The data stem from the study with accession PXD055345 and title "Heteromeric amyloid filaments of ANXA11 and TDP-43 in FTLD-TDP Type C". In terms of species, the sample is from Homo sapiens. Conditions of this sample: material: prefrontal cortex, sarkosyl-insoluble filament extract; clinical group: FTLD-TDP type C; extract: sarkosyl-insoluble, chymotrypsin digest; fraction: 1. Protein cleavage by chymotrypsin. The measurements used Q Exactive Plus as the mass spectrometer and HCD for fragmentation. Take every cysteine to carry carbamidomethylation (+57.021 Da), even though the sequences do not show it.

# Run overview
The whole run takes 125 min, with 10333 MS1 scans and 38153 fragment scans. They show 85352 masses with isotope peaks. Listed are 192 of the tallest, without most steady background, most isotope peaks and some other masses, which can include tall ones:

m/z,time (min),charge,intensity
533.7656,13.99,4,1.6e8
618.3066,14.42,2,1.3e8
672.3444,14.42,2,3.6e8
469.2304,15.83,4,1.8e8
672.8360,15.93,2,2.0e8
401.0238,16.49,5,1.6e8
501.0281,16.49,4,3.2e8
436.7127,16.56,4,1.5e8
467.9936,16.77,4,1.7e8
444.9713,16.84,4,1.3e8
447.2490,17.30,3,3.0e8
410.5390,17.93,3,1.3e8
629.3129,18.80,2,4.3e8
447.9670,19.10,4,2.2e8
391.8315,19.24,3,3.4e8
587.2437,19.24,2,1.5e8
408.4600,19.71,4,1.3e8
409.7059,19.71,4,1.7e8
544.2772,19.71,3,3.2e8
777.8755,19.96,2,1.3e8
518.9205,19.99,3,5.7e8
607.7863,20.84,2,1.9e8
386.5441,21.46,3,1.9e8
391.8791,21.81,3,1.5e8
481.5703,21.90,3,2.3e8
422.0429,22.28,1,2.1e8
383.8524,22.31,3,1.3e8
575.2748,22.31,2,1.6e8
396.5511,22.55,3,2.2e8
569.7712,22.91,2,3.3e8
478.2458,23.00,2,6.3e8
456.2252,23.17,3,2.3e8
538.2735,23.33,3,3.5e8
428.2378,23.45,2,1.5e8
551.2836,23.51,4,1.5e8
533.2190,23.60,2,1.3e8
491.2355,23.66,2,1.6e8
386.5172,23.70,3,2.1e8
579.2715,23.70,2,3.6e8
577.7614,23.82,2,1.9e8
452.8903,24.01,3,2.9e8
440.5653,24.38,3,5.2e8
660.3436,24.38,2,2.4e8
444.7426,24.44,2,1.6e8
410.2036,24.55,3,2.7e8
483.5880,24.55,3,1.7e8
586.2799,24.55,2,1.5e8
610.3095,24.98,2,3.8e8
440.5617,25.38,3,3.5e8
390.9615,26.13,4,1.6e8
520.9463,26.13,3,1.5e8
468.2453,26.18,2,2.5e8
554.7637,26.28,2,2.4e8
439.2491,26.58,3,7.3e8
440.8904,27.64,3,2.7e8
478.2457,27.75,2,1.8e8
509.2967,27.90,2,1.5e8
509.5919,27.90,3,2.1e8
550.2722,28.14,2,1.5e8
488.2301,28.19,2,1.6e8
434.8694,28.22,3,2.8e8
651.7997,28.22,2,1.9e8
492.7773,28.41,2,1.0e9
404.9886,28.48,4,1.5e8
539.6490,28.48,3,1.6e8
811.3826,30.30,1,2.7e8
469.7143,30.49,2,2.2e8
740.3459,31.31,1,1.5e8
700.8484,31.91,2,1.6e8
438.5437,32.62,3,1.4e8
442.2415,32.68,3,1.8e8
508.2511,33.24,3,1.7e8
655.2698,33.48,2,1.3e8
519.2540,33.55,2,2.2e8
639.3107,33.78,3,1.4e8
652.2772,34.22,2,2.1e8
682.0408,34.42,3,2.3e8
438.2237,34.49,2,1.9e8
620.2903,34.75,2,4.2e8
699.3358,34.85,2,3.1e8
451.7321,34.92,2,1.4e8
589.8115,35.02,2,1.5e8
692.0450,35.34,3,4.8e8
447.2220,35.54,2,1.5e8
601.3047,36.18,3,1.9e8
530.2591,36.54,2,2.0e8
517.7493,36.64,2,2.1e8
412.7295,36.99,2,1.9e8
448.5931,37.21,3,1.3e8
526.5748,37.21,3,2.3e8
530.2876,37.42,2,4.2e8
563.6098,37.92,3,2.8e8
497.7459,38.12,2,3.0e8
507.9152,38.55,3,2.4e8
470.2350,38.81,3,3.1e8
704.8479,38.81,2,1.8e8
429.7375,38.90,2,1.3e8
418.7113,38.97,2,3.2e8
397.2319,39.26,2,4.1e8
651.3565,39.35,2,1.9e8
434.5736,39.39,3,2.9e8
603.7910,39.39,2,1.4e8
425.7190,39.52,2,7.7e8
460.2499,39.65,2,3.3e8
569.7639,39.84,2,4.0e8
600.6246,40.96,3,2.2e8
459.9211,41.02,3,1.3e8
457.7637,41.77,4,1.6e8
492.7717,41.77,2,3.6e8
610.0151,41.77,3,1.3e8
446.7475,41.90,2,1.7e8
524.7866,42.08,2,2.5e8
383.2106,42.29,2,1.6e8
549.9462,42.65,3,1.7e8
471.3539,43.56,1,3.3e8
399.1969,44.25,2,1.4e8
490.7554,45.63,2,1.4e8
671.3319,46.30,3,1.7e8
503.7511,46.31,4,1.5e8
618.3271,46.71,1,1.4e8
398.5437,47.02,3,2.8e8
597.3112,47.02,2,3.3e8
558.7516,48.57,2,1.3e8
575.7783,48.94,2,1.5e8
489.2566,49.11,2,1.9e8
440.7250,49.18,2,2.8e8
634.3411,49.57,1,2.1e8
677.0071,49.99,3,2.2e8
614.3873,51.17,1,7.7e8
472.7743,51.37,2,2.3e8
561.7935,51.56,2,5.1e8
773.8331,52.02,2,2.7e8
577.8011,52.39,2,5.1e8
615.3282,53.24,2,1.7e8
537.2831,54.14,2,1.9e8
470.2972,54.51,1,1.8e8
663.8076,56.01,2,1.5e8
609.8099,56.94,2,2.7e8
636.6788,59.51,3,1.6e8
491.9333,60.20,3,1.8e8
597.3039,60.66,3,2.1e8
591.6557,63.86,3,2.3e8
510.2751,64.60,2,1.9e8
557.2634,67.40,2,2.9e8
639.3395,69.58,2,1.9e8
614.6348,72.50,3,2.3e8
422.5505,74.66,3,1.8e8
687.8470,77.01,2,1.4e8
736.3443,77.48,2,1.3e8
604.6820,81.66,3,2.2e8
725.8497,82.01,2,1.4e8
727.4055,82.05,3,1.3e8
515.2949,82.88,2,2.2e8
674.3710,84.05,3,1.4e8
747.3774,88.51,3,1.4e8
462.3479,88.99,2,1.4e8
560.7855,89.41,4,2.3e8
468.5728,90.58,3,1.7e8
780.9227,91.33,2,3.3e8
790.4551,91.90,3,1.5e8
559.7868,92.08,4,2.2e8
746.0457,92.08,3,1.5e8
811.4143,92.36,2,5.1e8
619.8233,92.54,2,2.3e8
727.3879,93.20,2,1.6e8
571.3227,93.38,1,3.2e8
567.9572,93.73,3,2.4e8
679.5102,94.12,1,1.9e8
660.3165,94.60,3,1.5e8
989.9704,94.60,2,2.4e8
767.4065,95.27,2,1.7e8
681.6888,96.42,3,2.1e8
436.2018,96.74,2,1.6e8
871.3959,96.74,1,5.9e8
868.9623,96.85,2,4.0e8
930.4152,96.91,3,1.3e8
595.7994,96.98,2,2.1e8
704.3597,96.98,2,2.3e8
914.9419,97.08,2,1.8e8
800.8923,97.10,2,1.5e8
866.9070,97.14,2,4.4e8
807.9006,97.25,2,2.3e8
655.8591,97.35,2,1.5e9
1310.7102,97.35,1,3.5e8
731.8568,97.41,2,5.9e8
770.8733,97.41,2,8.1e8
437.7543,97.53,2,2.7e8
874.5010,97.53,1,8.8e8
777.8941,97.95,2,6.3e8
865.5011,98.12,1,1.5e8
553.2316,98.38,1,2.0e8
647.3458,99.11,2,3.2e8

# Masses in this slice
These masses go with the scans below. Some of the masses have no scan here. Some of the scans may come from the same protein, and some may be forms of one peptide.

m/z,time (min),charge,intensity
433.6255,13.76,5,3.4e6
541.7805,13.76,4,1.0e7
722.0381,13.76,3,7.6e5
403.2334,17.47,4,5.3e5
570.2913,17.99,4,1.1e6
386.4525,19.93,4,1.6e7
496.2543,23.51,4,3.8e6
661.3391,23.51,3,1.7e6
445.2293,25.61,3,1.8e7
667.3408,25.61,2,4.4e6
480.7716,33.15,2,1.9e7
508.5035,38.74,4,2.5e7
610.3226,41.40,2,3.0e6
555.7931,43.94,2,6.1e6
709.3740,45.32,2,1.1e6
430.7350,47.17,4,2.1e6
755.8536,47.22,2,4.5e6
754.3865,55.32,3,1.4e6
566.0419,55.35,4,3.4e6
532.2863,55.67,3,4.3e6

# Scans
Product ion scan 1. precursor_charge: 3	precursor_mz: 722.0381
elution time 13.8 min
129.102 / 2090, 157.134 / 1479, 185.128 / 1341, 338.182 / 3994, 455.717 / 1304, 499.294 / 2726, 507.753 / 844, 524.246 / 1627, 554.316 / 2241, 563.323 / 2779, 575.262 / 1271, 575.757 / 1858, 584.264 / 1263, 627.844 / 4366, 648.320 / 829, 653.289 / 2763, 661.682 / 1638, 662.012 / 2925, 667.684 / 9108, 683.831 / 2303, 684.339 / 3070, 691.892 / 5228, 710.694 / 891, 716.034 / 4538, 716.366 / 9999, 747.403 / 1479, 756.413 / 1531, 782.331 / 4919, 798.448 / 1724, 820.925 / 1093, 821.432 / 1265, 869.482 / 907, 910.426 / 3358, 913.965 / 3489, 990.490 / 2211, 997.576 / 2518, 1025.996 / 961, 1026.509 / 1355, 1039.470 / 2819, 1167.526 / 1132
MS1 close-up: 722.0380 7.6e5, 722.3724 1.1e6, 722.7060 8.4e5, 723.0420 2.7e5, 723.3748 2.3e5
Explained peaks:
338.182  y2 +RY
524.246  y4 +AD
653.289  y5 +E
782.331  y6 +E
910.426  y7 +K
455.717  y7^2
1039.470  y8 +E
1167.526  y9 +Q
584.264  y9^2
648.320  y10^2 +K
683.831  y11^2 +A
990.490  y16^2
684.339  y17^3 +A
185.128  b2 +IA
798.448  b7
869.482  b8 +A
997.576  b9 +K
499.294  b9^2
563.323  b10^2 +Q
627.844  b11^2 +E
691.892  b12^2 +K
756.413  b13^2 +E
820.925  b14^2 +E
913.965  b16^2 +AD
575.262  y9-H2O^2
575.757  y9-NH3^2
554.316  b10-H2O^2
747.403  b13-H2O^2
157.134  a2
716.034  p-H2O^3
716.366  p-NH3^3
821.432  b14^2 M+1
Leading candidate: IAAERKEAKQEKEEADRY [0.99]

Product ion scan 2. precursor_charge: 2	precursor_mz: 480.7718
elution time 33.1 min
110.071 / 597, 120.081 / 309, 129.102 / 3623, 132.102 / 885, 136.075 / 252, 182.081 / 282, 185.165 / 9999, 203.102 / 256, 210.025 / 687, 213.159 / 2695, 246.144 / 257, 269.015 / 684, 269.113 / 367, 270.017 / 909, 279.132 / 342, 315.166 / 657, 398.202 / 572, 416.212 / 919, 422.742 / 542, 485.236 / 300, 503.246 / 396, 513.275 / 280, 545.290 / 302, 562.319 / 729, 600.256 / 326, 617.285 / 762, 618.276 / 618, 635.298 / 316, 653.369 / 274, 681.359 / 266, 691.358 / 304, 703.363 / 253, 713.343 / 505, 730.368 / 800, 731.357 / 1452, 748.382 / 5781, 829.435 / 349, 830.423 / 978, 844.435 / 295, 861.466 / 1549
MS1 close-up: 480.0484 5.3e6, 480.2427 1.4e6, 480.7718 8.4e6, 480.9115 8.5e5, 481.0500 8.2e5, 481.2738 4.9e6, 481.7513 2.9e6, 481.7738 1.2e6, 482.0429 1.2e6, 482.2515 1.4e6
Explained peaks:
132.102  y1 +L
246.144  y2 +N
562.319  y5 +KTS
691.358  y6 +E
748.382  y7 +G
861.466  y8 +L
213.159  b2 +VL
829.435  b8
315.166  y3-H2O
416.212  y4-H2O
545.290  y5-NH3
730.368  y7-H2O
731.357  y7-NH3
844.435  y8-NH3
185.165  a2
Leading candidate: VLGEKTSNL [0.99]

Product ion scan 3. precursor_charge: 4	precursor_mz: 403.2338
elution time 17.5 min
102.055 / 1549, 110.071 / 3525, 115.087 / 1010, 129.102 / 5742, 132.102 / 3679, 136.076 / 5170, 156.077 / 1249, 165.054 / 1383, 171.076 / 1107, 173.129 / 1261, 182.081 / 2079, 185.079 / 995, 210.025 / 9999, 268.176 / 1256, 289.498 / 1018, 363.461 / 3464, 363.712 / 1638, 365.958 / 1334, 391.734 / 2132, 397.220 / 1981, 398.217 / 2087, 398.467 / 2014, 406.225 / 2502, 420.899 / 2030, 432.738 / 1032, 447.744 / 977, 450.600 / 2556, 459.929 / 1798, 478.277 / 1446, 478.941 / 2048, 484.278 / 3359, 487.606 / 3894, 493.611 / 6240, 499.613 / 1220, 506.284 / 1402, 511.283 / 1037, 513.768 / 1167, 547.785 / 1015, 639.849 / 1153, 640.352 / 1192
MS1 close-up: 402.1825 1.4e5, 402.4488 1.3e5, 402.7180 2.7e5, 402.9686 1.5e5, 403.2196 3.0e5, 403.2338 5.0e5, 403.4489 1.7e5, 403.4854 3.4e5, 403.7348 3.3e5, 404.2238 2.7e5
Explained peaks:
132.102  y1 +L
268.176  b4^2
397.220  b6^2 +EE
432.738  b7^2 +A
459.929  b12^3
493.611  b13^3 +T
102.055  E immonium
110.071  H immonium
Leading candidate: HRLKEEASKRAATL [0.90]

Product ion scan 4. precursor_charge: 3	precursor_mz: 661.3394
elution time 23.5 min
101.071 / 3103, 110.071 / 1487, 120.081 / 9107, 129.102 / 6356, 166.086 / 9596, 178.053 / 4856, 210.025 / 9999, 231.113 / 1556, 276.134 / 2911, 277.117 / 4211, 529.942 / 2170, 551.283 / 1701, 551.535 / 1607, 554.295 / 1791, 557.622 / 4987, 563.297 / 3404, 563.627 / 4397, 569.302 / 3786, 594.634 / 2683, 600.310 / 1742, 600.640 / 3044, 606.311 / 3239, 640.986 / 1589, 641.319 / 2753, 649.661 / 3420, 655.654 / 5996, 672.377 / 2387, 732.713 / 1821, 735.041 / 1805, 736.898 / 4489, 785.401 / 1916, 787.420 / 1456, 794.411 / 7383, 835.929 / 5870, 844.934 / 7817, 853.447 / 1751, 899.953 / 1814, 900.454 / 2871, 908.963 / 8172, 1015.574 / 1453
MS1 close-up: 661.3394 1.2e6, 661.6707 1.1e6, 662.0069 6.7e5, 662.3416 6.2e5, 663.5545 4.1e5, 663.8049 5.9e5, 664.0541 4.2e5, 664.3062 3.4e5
Explained peaks:
166.086  y1 +F
1015.574  b8
672.377  b11^2 +KAE
736.898  b12^2 +E
794.411  b13^2 +D
844.934  b14^2 +T
908.963  b15^2 +Q
276.134  y2-H2O
277.117  y2-NH3
785.401  b13-H2O^2
835.929  b14-H2O^2
899.953  b15-H2O^2
900.454  b15-NH3^2
101.071  Q immonium
120.081  F immonium
Leading candidate: DKRKKEMVKAEEDTQF [0.90]

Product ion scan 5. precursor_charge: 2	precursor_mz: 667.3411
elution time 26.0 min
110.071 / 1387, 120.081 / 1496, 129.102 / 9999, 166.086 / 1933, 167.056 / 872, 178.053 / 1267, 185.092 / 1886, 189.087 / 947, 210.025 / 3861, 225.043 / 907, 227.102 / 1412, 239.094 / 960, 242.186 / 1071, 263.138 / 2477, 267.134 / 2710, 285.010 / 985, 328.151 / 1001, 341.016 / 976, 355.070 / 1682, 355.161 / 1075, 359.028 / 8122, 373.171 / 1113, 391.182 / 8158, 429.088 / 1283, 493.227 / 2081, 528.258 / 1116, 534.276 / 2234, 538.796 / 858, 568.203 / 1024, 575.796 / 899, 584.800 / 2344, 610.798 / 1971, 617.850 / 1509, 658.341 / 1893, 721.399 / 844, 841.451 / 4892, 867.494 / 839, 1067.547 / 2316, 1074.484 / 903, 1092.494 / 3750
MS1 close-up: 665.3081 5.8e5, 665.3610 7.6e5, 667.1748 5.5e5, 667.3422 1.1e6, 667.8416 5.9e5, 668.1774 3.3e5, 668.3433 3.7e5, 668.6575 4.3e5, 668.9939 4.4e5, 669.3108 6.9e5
Explained peaks:
166.086  y1 +F
267.134  y2 +T
493.227  y4 +PE
1092.494  y9
610.798  y10^2 +K
242.186  b2 +IK
841.451  b7
1067.547  b9 +PE
534.276  b9^2
584.800  b10^2 +T
1074.484  y9-H2O
575.796  b10-H2O^2
658.341  p-H2O^2
328.151  internal PET
120.081  F immonium
Leading candidate: IKEQRGEPETF [0.99]

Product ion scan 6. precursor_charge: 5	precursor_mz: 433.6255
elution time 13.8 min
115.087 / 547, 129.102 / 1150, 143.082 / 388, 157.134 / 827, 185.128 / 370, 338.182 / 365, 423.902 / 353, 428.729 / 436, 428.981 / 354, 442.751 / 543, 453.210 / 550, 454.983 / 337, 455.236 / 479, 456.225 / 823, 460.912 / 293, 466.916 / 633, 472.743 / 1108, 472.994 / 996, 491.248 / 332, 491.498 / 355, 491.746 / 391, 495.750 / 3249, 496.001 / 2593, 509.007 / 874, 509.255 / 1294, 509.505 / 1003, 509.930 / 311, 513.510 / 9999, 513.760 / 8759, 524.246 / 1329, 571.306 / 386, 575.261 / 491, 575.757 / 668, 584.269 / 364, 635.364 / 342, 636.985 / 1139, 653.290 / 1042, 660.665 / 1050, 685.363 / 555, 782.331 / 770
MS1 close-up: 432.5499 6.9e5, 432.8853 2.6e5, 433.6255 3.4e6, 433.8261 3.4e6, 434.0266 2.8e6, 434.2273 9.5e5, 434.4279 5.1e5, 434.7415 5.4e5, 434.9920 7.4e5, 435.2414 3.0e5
The same neutral mass as scan 1, at another charge and at about the same time. Recurring here: that scan's b2, y2, y4, y5, y6 and y9^2.
Explained peaks:
338.182  y2 +RY
453.210  y3 +D
524.246  y4 +A
653.290  y5 +E
782.331  y6 +E
584.269  y9^2 +QEK
456.225  y11^3 +AK
636.985  y15^3
660.665  y16^3 +A
185.128  b2 +IA
571.306  b15^3
575.261  y9-H2O^2
575.757  y9-NH3^2
157.134  a2
Leading candidate: IAAERKEAKQEKEEADRY [0.99]

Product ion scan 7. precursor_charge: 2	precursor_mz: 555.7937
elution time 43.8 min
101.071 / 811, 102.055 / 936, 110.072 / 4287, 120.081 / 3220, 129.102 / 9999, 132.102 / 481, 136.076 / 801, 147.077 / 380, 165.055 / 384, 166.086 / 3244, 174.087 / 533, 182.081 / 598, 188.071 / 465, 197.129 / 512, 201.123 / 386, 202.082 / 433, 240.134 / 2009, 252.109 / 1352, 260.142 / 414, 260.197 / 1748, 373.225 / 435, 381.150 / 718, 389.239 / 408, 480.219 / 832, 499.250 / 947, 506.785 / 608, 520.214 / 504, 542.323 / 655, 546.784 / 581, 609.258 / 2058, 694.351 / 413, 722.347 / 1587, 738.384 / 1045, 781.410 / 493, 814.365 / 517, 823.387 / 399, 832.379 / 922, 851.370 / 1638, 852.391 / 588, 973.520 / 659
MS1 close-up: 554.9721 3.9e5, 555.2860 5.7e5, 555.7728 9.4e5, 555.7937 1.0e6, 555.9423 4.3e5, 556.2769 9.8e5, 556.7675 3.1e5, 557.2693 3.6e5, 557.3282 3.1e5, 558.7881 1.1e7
Explained peaks:
132.102  y1 +L
260.197  y2 +K
389.239  y3 +E
973.520  y8
252.109  b2 +HN
381.150  b3 +E
480.219  b4 +V
609.258  b5 +E
722.347  b6 +I
694.351  a6
546.784  p-H2O^2
102.055  E immonium
110.072  H immonium
Leading candidate: HNEVEIEKL [0.99]

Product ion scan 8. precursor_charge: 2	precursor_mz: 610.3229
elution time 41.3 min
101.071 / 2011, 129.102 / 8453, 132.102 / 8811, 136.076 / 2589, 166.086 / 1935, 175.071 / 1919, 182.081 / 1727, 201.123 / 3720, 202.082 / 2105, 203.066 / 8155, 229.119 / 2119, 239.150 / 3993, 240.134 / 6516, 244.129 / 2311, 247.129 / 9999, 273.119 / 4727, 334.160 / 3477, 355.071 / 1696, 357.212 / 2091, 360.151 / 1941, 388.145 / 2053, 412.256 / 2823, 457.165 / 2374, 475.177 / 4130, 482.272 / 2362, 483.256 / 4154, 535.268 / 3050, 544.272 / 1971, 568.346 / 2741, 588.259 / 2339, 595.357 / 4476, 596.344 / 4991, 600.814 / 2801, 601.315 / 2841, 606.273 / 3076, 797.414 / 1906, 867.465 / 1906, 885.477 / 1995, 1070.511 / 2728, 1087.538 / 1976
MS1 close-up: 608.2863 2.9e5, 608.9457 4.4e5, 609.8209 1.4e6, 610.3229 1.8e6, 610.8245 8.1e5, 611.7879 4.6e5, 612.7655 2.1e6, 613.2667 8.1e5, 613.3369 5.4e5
Explained peaks:
132.102  y1 +L
247.129  y2 +D
334.160  y3 +S
606.273  y7
885.477  b10
1087.538  b12 +SD
544.272  b12^2
229.119  y2-H2O
588.259  y7-H2O
239.150  b2-H2O
240.134  b2-NH3
482.272  b5-H2O
483.256  b5-NH3
595.357  b6-H2O
596.344  b6-NH3
797.414  b9-NH3
867.465  b10-H2O
1070.511  b12-NH3
535.268  b12-H2O^2
101.071  a1
600.814  p-H2O^2
175.071  internal SD-CO
201.123  internal IS
202.082  internal SGG
203.066  internal SD
244.129  internal SGV
273.119  internal SGGA
357.212  internal SGVI
601.315  p-H2O^2 M+1
Leading candidate: QKSGVISGGASDL at M+1 [0.90]

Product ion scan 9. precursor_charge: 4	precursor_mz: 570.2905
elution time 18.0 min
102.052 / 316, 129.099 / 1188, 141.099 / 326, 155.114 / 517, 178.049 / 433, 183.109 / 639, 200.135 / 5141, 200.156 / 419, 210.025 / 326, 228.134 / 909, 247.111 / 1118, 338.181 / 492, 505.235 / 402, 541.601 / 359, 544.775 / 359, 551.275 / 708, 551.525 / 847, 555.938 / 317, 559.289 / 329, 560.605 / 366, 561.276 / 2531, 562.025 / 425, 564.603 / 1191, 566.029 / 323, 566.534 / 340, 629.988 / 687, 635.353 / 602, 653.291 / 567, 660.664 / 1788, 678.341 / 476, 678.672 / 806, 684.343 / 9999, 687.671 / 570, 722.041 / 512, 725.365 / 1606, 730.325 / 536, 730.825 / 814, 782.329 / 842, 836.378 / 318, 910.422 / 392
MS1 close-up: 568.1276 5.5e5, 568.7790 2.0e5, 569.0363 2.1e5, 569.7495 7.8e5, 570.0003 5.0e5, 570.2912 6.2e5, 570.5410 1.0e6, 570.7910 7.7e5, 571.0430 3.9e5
Against scan 1, this peptide measures about 114.04 Da heavier. Shared peaks include scan 1's y2, y5, y6, y7 and y17^3.
Explained peaks:
338.181  y2 +RY
653.291  y5 +EAD
782.329  y6 +E
910.422  y7 +K
660.664  y16^3
684.343  y17^3 +A
722.041  y18^3 +I
228.134  b2 +NI
566.029  p-NH3^4
Leading candidate: NIAAERKEAKQEKEEADRY [0.90]

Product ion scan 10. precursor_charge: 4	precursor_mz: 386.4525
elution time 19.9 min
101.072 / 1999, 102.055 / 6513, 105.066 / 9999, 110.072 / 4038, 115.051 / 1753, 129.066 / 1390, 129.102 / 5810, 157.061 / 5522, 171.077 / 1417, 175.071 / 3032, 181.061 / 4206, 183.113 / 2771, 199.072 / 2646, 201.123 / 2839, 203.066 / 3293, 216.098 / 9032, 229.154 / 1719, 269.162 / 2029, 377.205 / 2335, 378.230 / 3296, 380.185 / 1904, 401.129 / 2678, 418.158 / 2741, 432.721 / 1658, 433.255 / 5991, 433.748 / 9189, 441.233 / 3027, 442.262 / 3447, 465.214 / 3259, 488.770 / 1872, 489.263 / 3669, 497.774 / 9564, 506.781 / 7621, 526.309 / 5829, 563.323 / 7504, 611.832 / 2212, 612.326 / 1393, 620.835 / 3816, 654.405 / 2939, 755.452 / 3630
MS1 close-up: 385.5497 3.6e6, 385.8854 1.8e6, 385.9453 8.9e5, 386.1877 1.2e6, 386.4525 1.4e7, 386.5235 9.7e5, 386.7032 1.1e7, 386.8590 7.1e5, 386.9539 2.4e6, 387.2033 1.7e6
Explained peaks:
269.162  y2 +HL
526.309  y4 +TR
654.405  y5 +K
755.452  y6 +T
378.230  y6^2
442.262  y7^2 +Q
506.781  y8^2 +E
563.323  y9^2 +L
620.835  y10^2 +D
216.098  b2 +SQ
418.158  b4 +SD
433.255  y7-H2O^2
433.748  y7-NH3^2
497.774  y8-H2O^2
611.832  y10-H2O^2
612.326  y10-NH3^2
199.072  b2-NH3
401.129  b4-NH3
175.071  internal SD-CO
203.066  internal SD
101.072  Q immonium
102.055  E immonium
110.072  H immonium
Leading candidate: SQSDLEQTKTRHL [0.99]

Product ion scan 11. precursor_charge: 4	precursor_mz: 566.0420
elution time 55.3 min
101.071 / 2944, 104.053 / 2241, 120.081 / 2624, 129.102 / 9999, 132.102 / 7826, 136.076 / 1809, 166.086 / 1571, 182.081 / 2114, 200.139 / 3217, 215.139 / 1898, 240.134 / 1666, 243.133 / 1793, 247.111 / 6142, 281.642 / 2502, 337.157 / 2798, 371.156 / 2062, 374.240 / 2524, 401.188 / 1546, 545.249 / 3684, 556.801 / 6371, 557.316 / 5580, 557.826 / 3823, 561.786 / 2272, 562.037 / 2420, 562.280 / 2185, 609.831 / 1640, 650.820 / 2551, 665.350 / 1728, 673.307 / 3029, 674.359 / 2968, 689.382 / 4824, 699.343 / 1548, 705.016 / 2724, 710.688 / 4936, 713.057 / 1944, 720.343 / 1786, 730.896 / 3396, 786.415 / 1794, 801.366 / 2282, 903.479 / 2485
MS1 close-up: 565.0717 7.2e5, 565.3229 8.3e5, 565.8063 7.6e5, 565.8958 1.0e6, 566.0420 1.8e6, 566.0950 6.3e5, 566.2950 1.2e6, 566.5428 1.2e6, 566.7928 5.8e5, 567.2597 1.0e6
Explained peaks:
132.102  y1 +L
720.343  y6
609.831  y10^2
674.359  y11^2 +E
730.896  y12^2 +I
545.249  b4
673.307  b5 +Q
337.157  b5^2
801.366  b6 +Q
401.188  b6^2
650.820  b10^2
710.688  b17^3
243.133  y2-H2O
665.350  y11-H2O^2
786.415  y13-NH3^2
561.786  p-NH3^4
101.071  Q immonium
104.053  M immonium
562.037  p-NH3^4 M+1
Leading candidate: MREQQQIEKEIKEKDSEL [0.90]

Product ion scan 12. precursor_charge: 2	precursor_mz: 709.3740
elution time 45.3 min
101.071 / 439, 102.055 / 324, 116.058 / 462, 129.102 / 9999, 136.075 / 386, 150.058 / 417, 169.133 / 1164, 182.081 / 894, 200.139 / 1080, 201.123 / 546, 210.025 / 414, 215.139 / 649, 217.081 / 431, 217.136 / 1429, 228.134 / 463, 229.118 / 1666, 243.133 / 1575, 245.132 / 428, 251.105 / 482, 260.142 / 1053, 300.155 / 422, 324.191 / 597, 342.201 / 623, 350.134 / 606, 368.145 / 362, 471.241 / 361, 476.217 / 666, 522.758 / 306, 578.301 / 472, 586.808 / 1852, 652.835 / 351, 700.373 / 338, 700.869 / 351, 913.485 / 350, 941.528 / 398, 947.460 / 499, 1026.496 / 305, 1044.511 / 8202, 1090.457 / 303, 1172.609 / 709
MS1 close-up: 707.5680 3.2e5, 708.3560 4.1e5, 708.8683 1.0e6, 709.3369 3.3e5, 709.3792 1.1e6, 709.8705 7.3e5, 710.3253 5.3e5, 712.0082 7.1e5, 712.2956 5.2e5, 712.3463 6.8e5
Explained peaks: no ion series assigned
Leading candidate: none found

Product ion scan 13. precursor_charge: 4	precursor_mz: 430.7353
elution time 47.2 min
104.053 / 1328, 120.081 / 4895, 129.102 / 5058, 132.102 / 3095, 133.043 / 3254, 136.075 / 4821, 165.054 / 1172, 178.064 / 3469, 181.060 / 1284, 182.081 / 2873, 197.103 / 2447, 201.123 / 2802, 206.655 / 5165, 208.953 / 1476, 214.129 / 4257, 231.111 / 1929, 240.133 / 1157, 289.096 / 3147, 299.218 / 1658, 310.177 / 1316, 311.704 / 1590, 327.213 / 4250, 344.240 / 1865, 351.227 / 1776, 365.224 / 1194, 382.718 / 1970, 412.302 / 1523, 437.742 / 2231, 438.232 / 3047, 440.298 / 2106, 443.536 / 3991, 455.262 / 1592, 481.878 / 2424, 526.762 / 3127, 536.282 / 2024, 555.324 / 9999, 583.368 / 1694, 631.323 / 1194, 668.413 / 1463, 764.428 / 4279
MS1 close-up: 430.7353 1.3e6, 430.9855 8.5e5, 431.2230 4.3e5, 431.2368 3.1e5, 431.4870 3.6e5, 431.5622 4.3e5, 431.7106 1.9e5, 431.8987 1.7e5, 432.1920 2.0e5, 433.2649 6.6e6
Explained peaks:
182.081  y1 +Y
310.177  y2 +K
764.428  y6
382.718  y6^2
526.762  y8^2 +CQ
214.129  b2 +GR
327.213  b3 +L
440.298  b4 +I
555.324  b5 +D
668.413  b6 +L
437.742  y7-H2O^2
438.232  y7-NH3^2
197.103  b2-NH3
299.218  a3
412.302  a4
289.096  internal CQ
455.262  internal PTQK
133.043  C(cam) immonium
136.075  Y immonium
Leading candidate: GRLIDLCQPTQKKY [0.99]

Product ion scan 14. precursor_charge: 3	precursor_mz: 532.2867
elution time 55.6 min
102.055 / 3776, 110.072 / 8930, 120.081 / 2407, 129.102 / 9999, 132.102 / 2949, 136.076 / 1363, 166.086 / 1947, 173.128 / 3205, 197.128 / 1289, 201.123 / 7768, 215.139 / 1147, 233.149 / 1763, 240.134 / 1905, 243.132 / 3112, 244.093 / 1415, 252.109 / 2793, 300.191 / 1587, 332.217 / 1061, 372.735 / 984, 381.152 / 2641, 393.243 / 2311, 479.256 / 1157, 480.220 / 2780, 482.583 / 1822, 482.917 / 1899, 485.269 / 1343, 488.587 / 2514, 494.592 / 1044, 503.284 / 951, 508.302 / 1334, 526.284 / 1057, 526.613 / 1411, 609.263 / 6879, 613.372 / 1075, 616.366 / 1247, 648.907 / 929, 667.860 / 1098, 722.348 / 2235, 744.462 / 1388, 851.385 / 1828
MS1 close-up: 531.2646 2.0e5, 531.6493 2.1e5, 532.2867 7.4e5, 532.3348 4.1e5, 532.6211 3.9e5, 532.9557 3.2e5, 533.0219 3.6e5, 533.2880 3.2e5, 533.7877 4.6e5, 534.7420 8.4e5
Against scan 7, this peptide measures about 484.27 Da heavier. Recurring here: scan 7's b2, b3, b4, b5, b6 and y1. Moved by the same mass: scan 7's y2 to 744.462 (y6 here).
Explained peaks:
132.102  y1 +L
503.284  y4 +NKE
616.366  y5 +L
744.462  y6 +K
372.735  y6^2
252.109  b2 +HN
381.152  b3 +E
480.220  b4 +V
609.263  b5 +E
722.348  b6 +I
851.385  b7 +E
667.860  b11^2
243.132  y2-H2O
485.269  y4-H2O
526.284  p-H2O^3
526.613  p-NH3^3
244.093  internal NE
102.055  E immonium
110.072  H immonium
Leading candidate: HNEVEIEKLNKEL [0.99]

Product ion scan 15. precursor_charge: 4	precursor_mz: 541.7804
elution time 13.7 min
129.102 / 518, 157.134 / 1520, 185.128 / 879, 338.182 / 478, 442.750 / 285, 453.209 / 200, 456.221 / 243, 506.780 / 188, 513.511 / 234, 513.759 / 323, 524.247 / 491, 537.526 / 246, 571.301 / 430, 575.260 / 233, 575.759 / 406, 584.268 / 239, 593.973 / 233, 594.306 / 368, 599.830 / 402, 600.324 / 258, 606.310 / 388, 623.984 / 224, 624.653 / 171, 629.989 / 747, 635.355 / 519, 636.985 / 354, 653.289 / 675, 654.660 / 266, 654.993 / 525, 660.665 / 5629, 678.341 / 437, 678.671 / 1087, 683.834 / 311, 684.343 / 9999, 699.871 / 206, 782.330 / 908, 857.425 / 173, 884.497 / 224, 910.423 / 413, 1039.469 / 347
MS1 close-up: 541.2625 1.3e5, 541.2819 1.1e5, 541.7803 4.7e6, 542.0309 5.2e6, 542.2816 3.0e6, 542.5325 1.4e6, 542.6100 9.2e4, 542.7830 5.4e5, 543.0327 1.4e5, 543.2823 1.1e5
Same neutral mass as scan 1, at another charge and at about the same time. Recurring here: scan 1's y4, y5, y6, y7, y8, y9^2, y11^2 and y17^3.
Explained peaks:
338.182  y2 +RY
453.209  y3 +D
524.247  y4 +A
653.289  y5 +E
782.330  y6 +E
910.423  y7 +K
1039.469  y8 +E
584.268  y9^2 +Q
683.834  y11^2 +AK
456.221  y11^3
593.973  y14^3 +RKE
636.985  y15^3 +E
660.665  y16^3 +A
684.343  y17^3 +A
513.511  y17^4
185.128  b2 +IA
571.301  b15^3
575.260  y9-H2O^2
575.759  y9-NH3^2
157.134  a2
537.526  p-NH3^4
513.759  y17^4 M+1
594.306  y14^3 M+1
Leading candidate: IAAERKEAKQEKEEADRY [0.99]

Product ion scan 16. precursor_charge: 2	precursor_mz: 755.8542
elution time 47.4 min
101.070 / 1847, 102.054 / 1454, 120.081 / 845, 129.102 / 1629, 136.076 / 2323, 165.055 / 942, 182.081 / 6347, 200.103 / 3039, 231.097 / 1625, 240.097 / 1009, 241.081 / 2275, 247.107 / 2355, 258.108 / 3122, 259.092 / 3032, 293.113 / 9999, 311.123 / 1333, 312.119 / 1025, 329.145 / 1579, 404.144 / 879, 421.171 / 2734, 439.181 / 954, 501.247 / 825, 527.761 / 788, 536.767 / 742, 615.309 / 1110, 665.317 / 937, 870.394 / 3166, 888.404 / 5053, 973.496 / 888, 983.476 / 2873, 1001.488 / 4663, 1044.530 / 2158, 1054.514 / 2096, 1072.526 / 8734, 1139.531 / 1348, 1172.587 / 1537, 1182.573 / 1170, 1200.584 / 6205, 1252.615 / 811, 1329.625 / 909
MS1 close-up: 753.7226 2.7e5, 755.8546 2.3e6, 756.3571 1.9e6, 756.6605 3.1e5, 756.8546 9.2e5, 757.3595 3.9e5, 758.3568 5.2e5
Explained peaks:
182.081  y1 +Y
311.123  y2 +E
439.181  y3 +Q
1139.531  y10
1252.615  y11 +I
259.092  b2 +EE
615.309  b5 +ISR
888.404  b8 +SGE
1001.488  b9 +L
501.247  b9^2
1072.526  b10 +A
536.767  b10^2
1200.584  b11 +Q
1329.625  b12 +E
665.317  b12^2
293.113  y2-H2O
421.171  y3-H2O
241.081  b2-H2O
870.394  b8-H2O
983.476  b9-H2O
1054.514  b10-H2O
527.761  b10-H2O^2
1182.573  b11-H2O
102.054  a1
231.097  a2
973.496  a9
1044.530  a10
1172.587  a11
200.103  internal AQ
240.097  internal QE-H2O
258.108  internal QE
329.145  internal AQE
101.070  Q immonium
136.076  Y immonium
Leading candidate: EEISRSGELAQEY [0.99]

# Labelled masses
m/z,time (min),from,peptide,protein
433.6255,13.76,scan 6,IAAERKEAKQEKEEADRY,SMC1A
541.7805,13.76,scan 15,IAAERKEAKQEKEEADRY,SMC1A
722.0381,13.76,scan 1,IAAERKEAKQEKEEADRY,SMC1A
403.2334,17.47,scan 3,HRLKEEASKRAATL,SMC1A
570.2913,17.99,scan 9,NIAAERKEAKQEKEEADRY,SMC1A
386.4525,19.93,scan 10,SQSDLEQTKTRHL,SMC1A
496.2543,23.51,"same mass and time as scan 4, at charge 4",DKRKKEMVKAEEDTQF,SMC1A
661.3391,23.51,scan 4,DKRKKEMVKAEEDTQF,SMC1A
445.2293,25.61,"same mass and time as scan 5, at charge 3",IKEQRGEPETF,SMC1A
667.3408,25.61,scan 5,IKEQRGEPETF,SMC1A
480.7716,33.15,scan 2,VLGEKTSNL,SMC1A
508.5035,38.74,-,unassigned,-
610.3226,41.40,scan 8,QKSGVISGGASDL at M+1,SMC1A
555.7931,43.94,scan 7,HNEVEIEKL,SMC1A
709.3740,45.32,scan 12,unassigned,-
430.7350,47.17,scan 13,GRLIDLCQPTQKKY,SMC1A
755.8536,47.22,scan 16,EEISRSGELAQEY,SMC1A
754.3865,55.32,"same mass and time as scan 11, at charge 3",MREQQQIEKEIKEKDSEL,SMC1A
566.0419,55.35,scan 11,MREQQQIEKEIKEKDSEL,SMC1A
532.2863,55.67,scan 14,HNEVEIEKLNKEL,SMC1A

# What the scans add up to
- Scans 1, 2, 3, 4, 5, 6, 7, 8, 9, 10, 11, 13, 14, 15 and 16: 13 peptides of Structural maintenance of chromosomes protein 1A (SMC1A, Q14683). These scans cover residues 48-56, 156-184, 191-209, 230-242, 274-291, 376-389, 517-530, 560-570, 647-659 and 715-727 of its 1233 residues.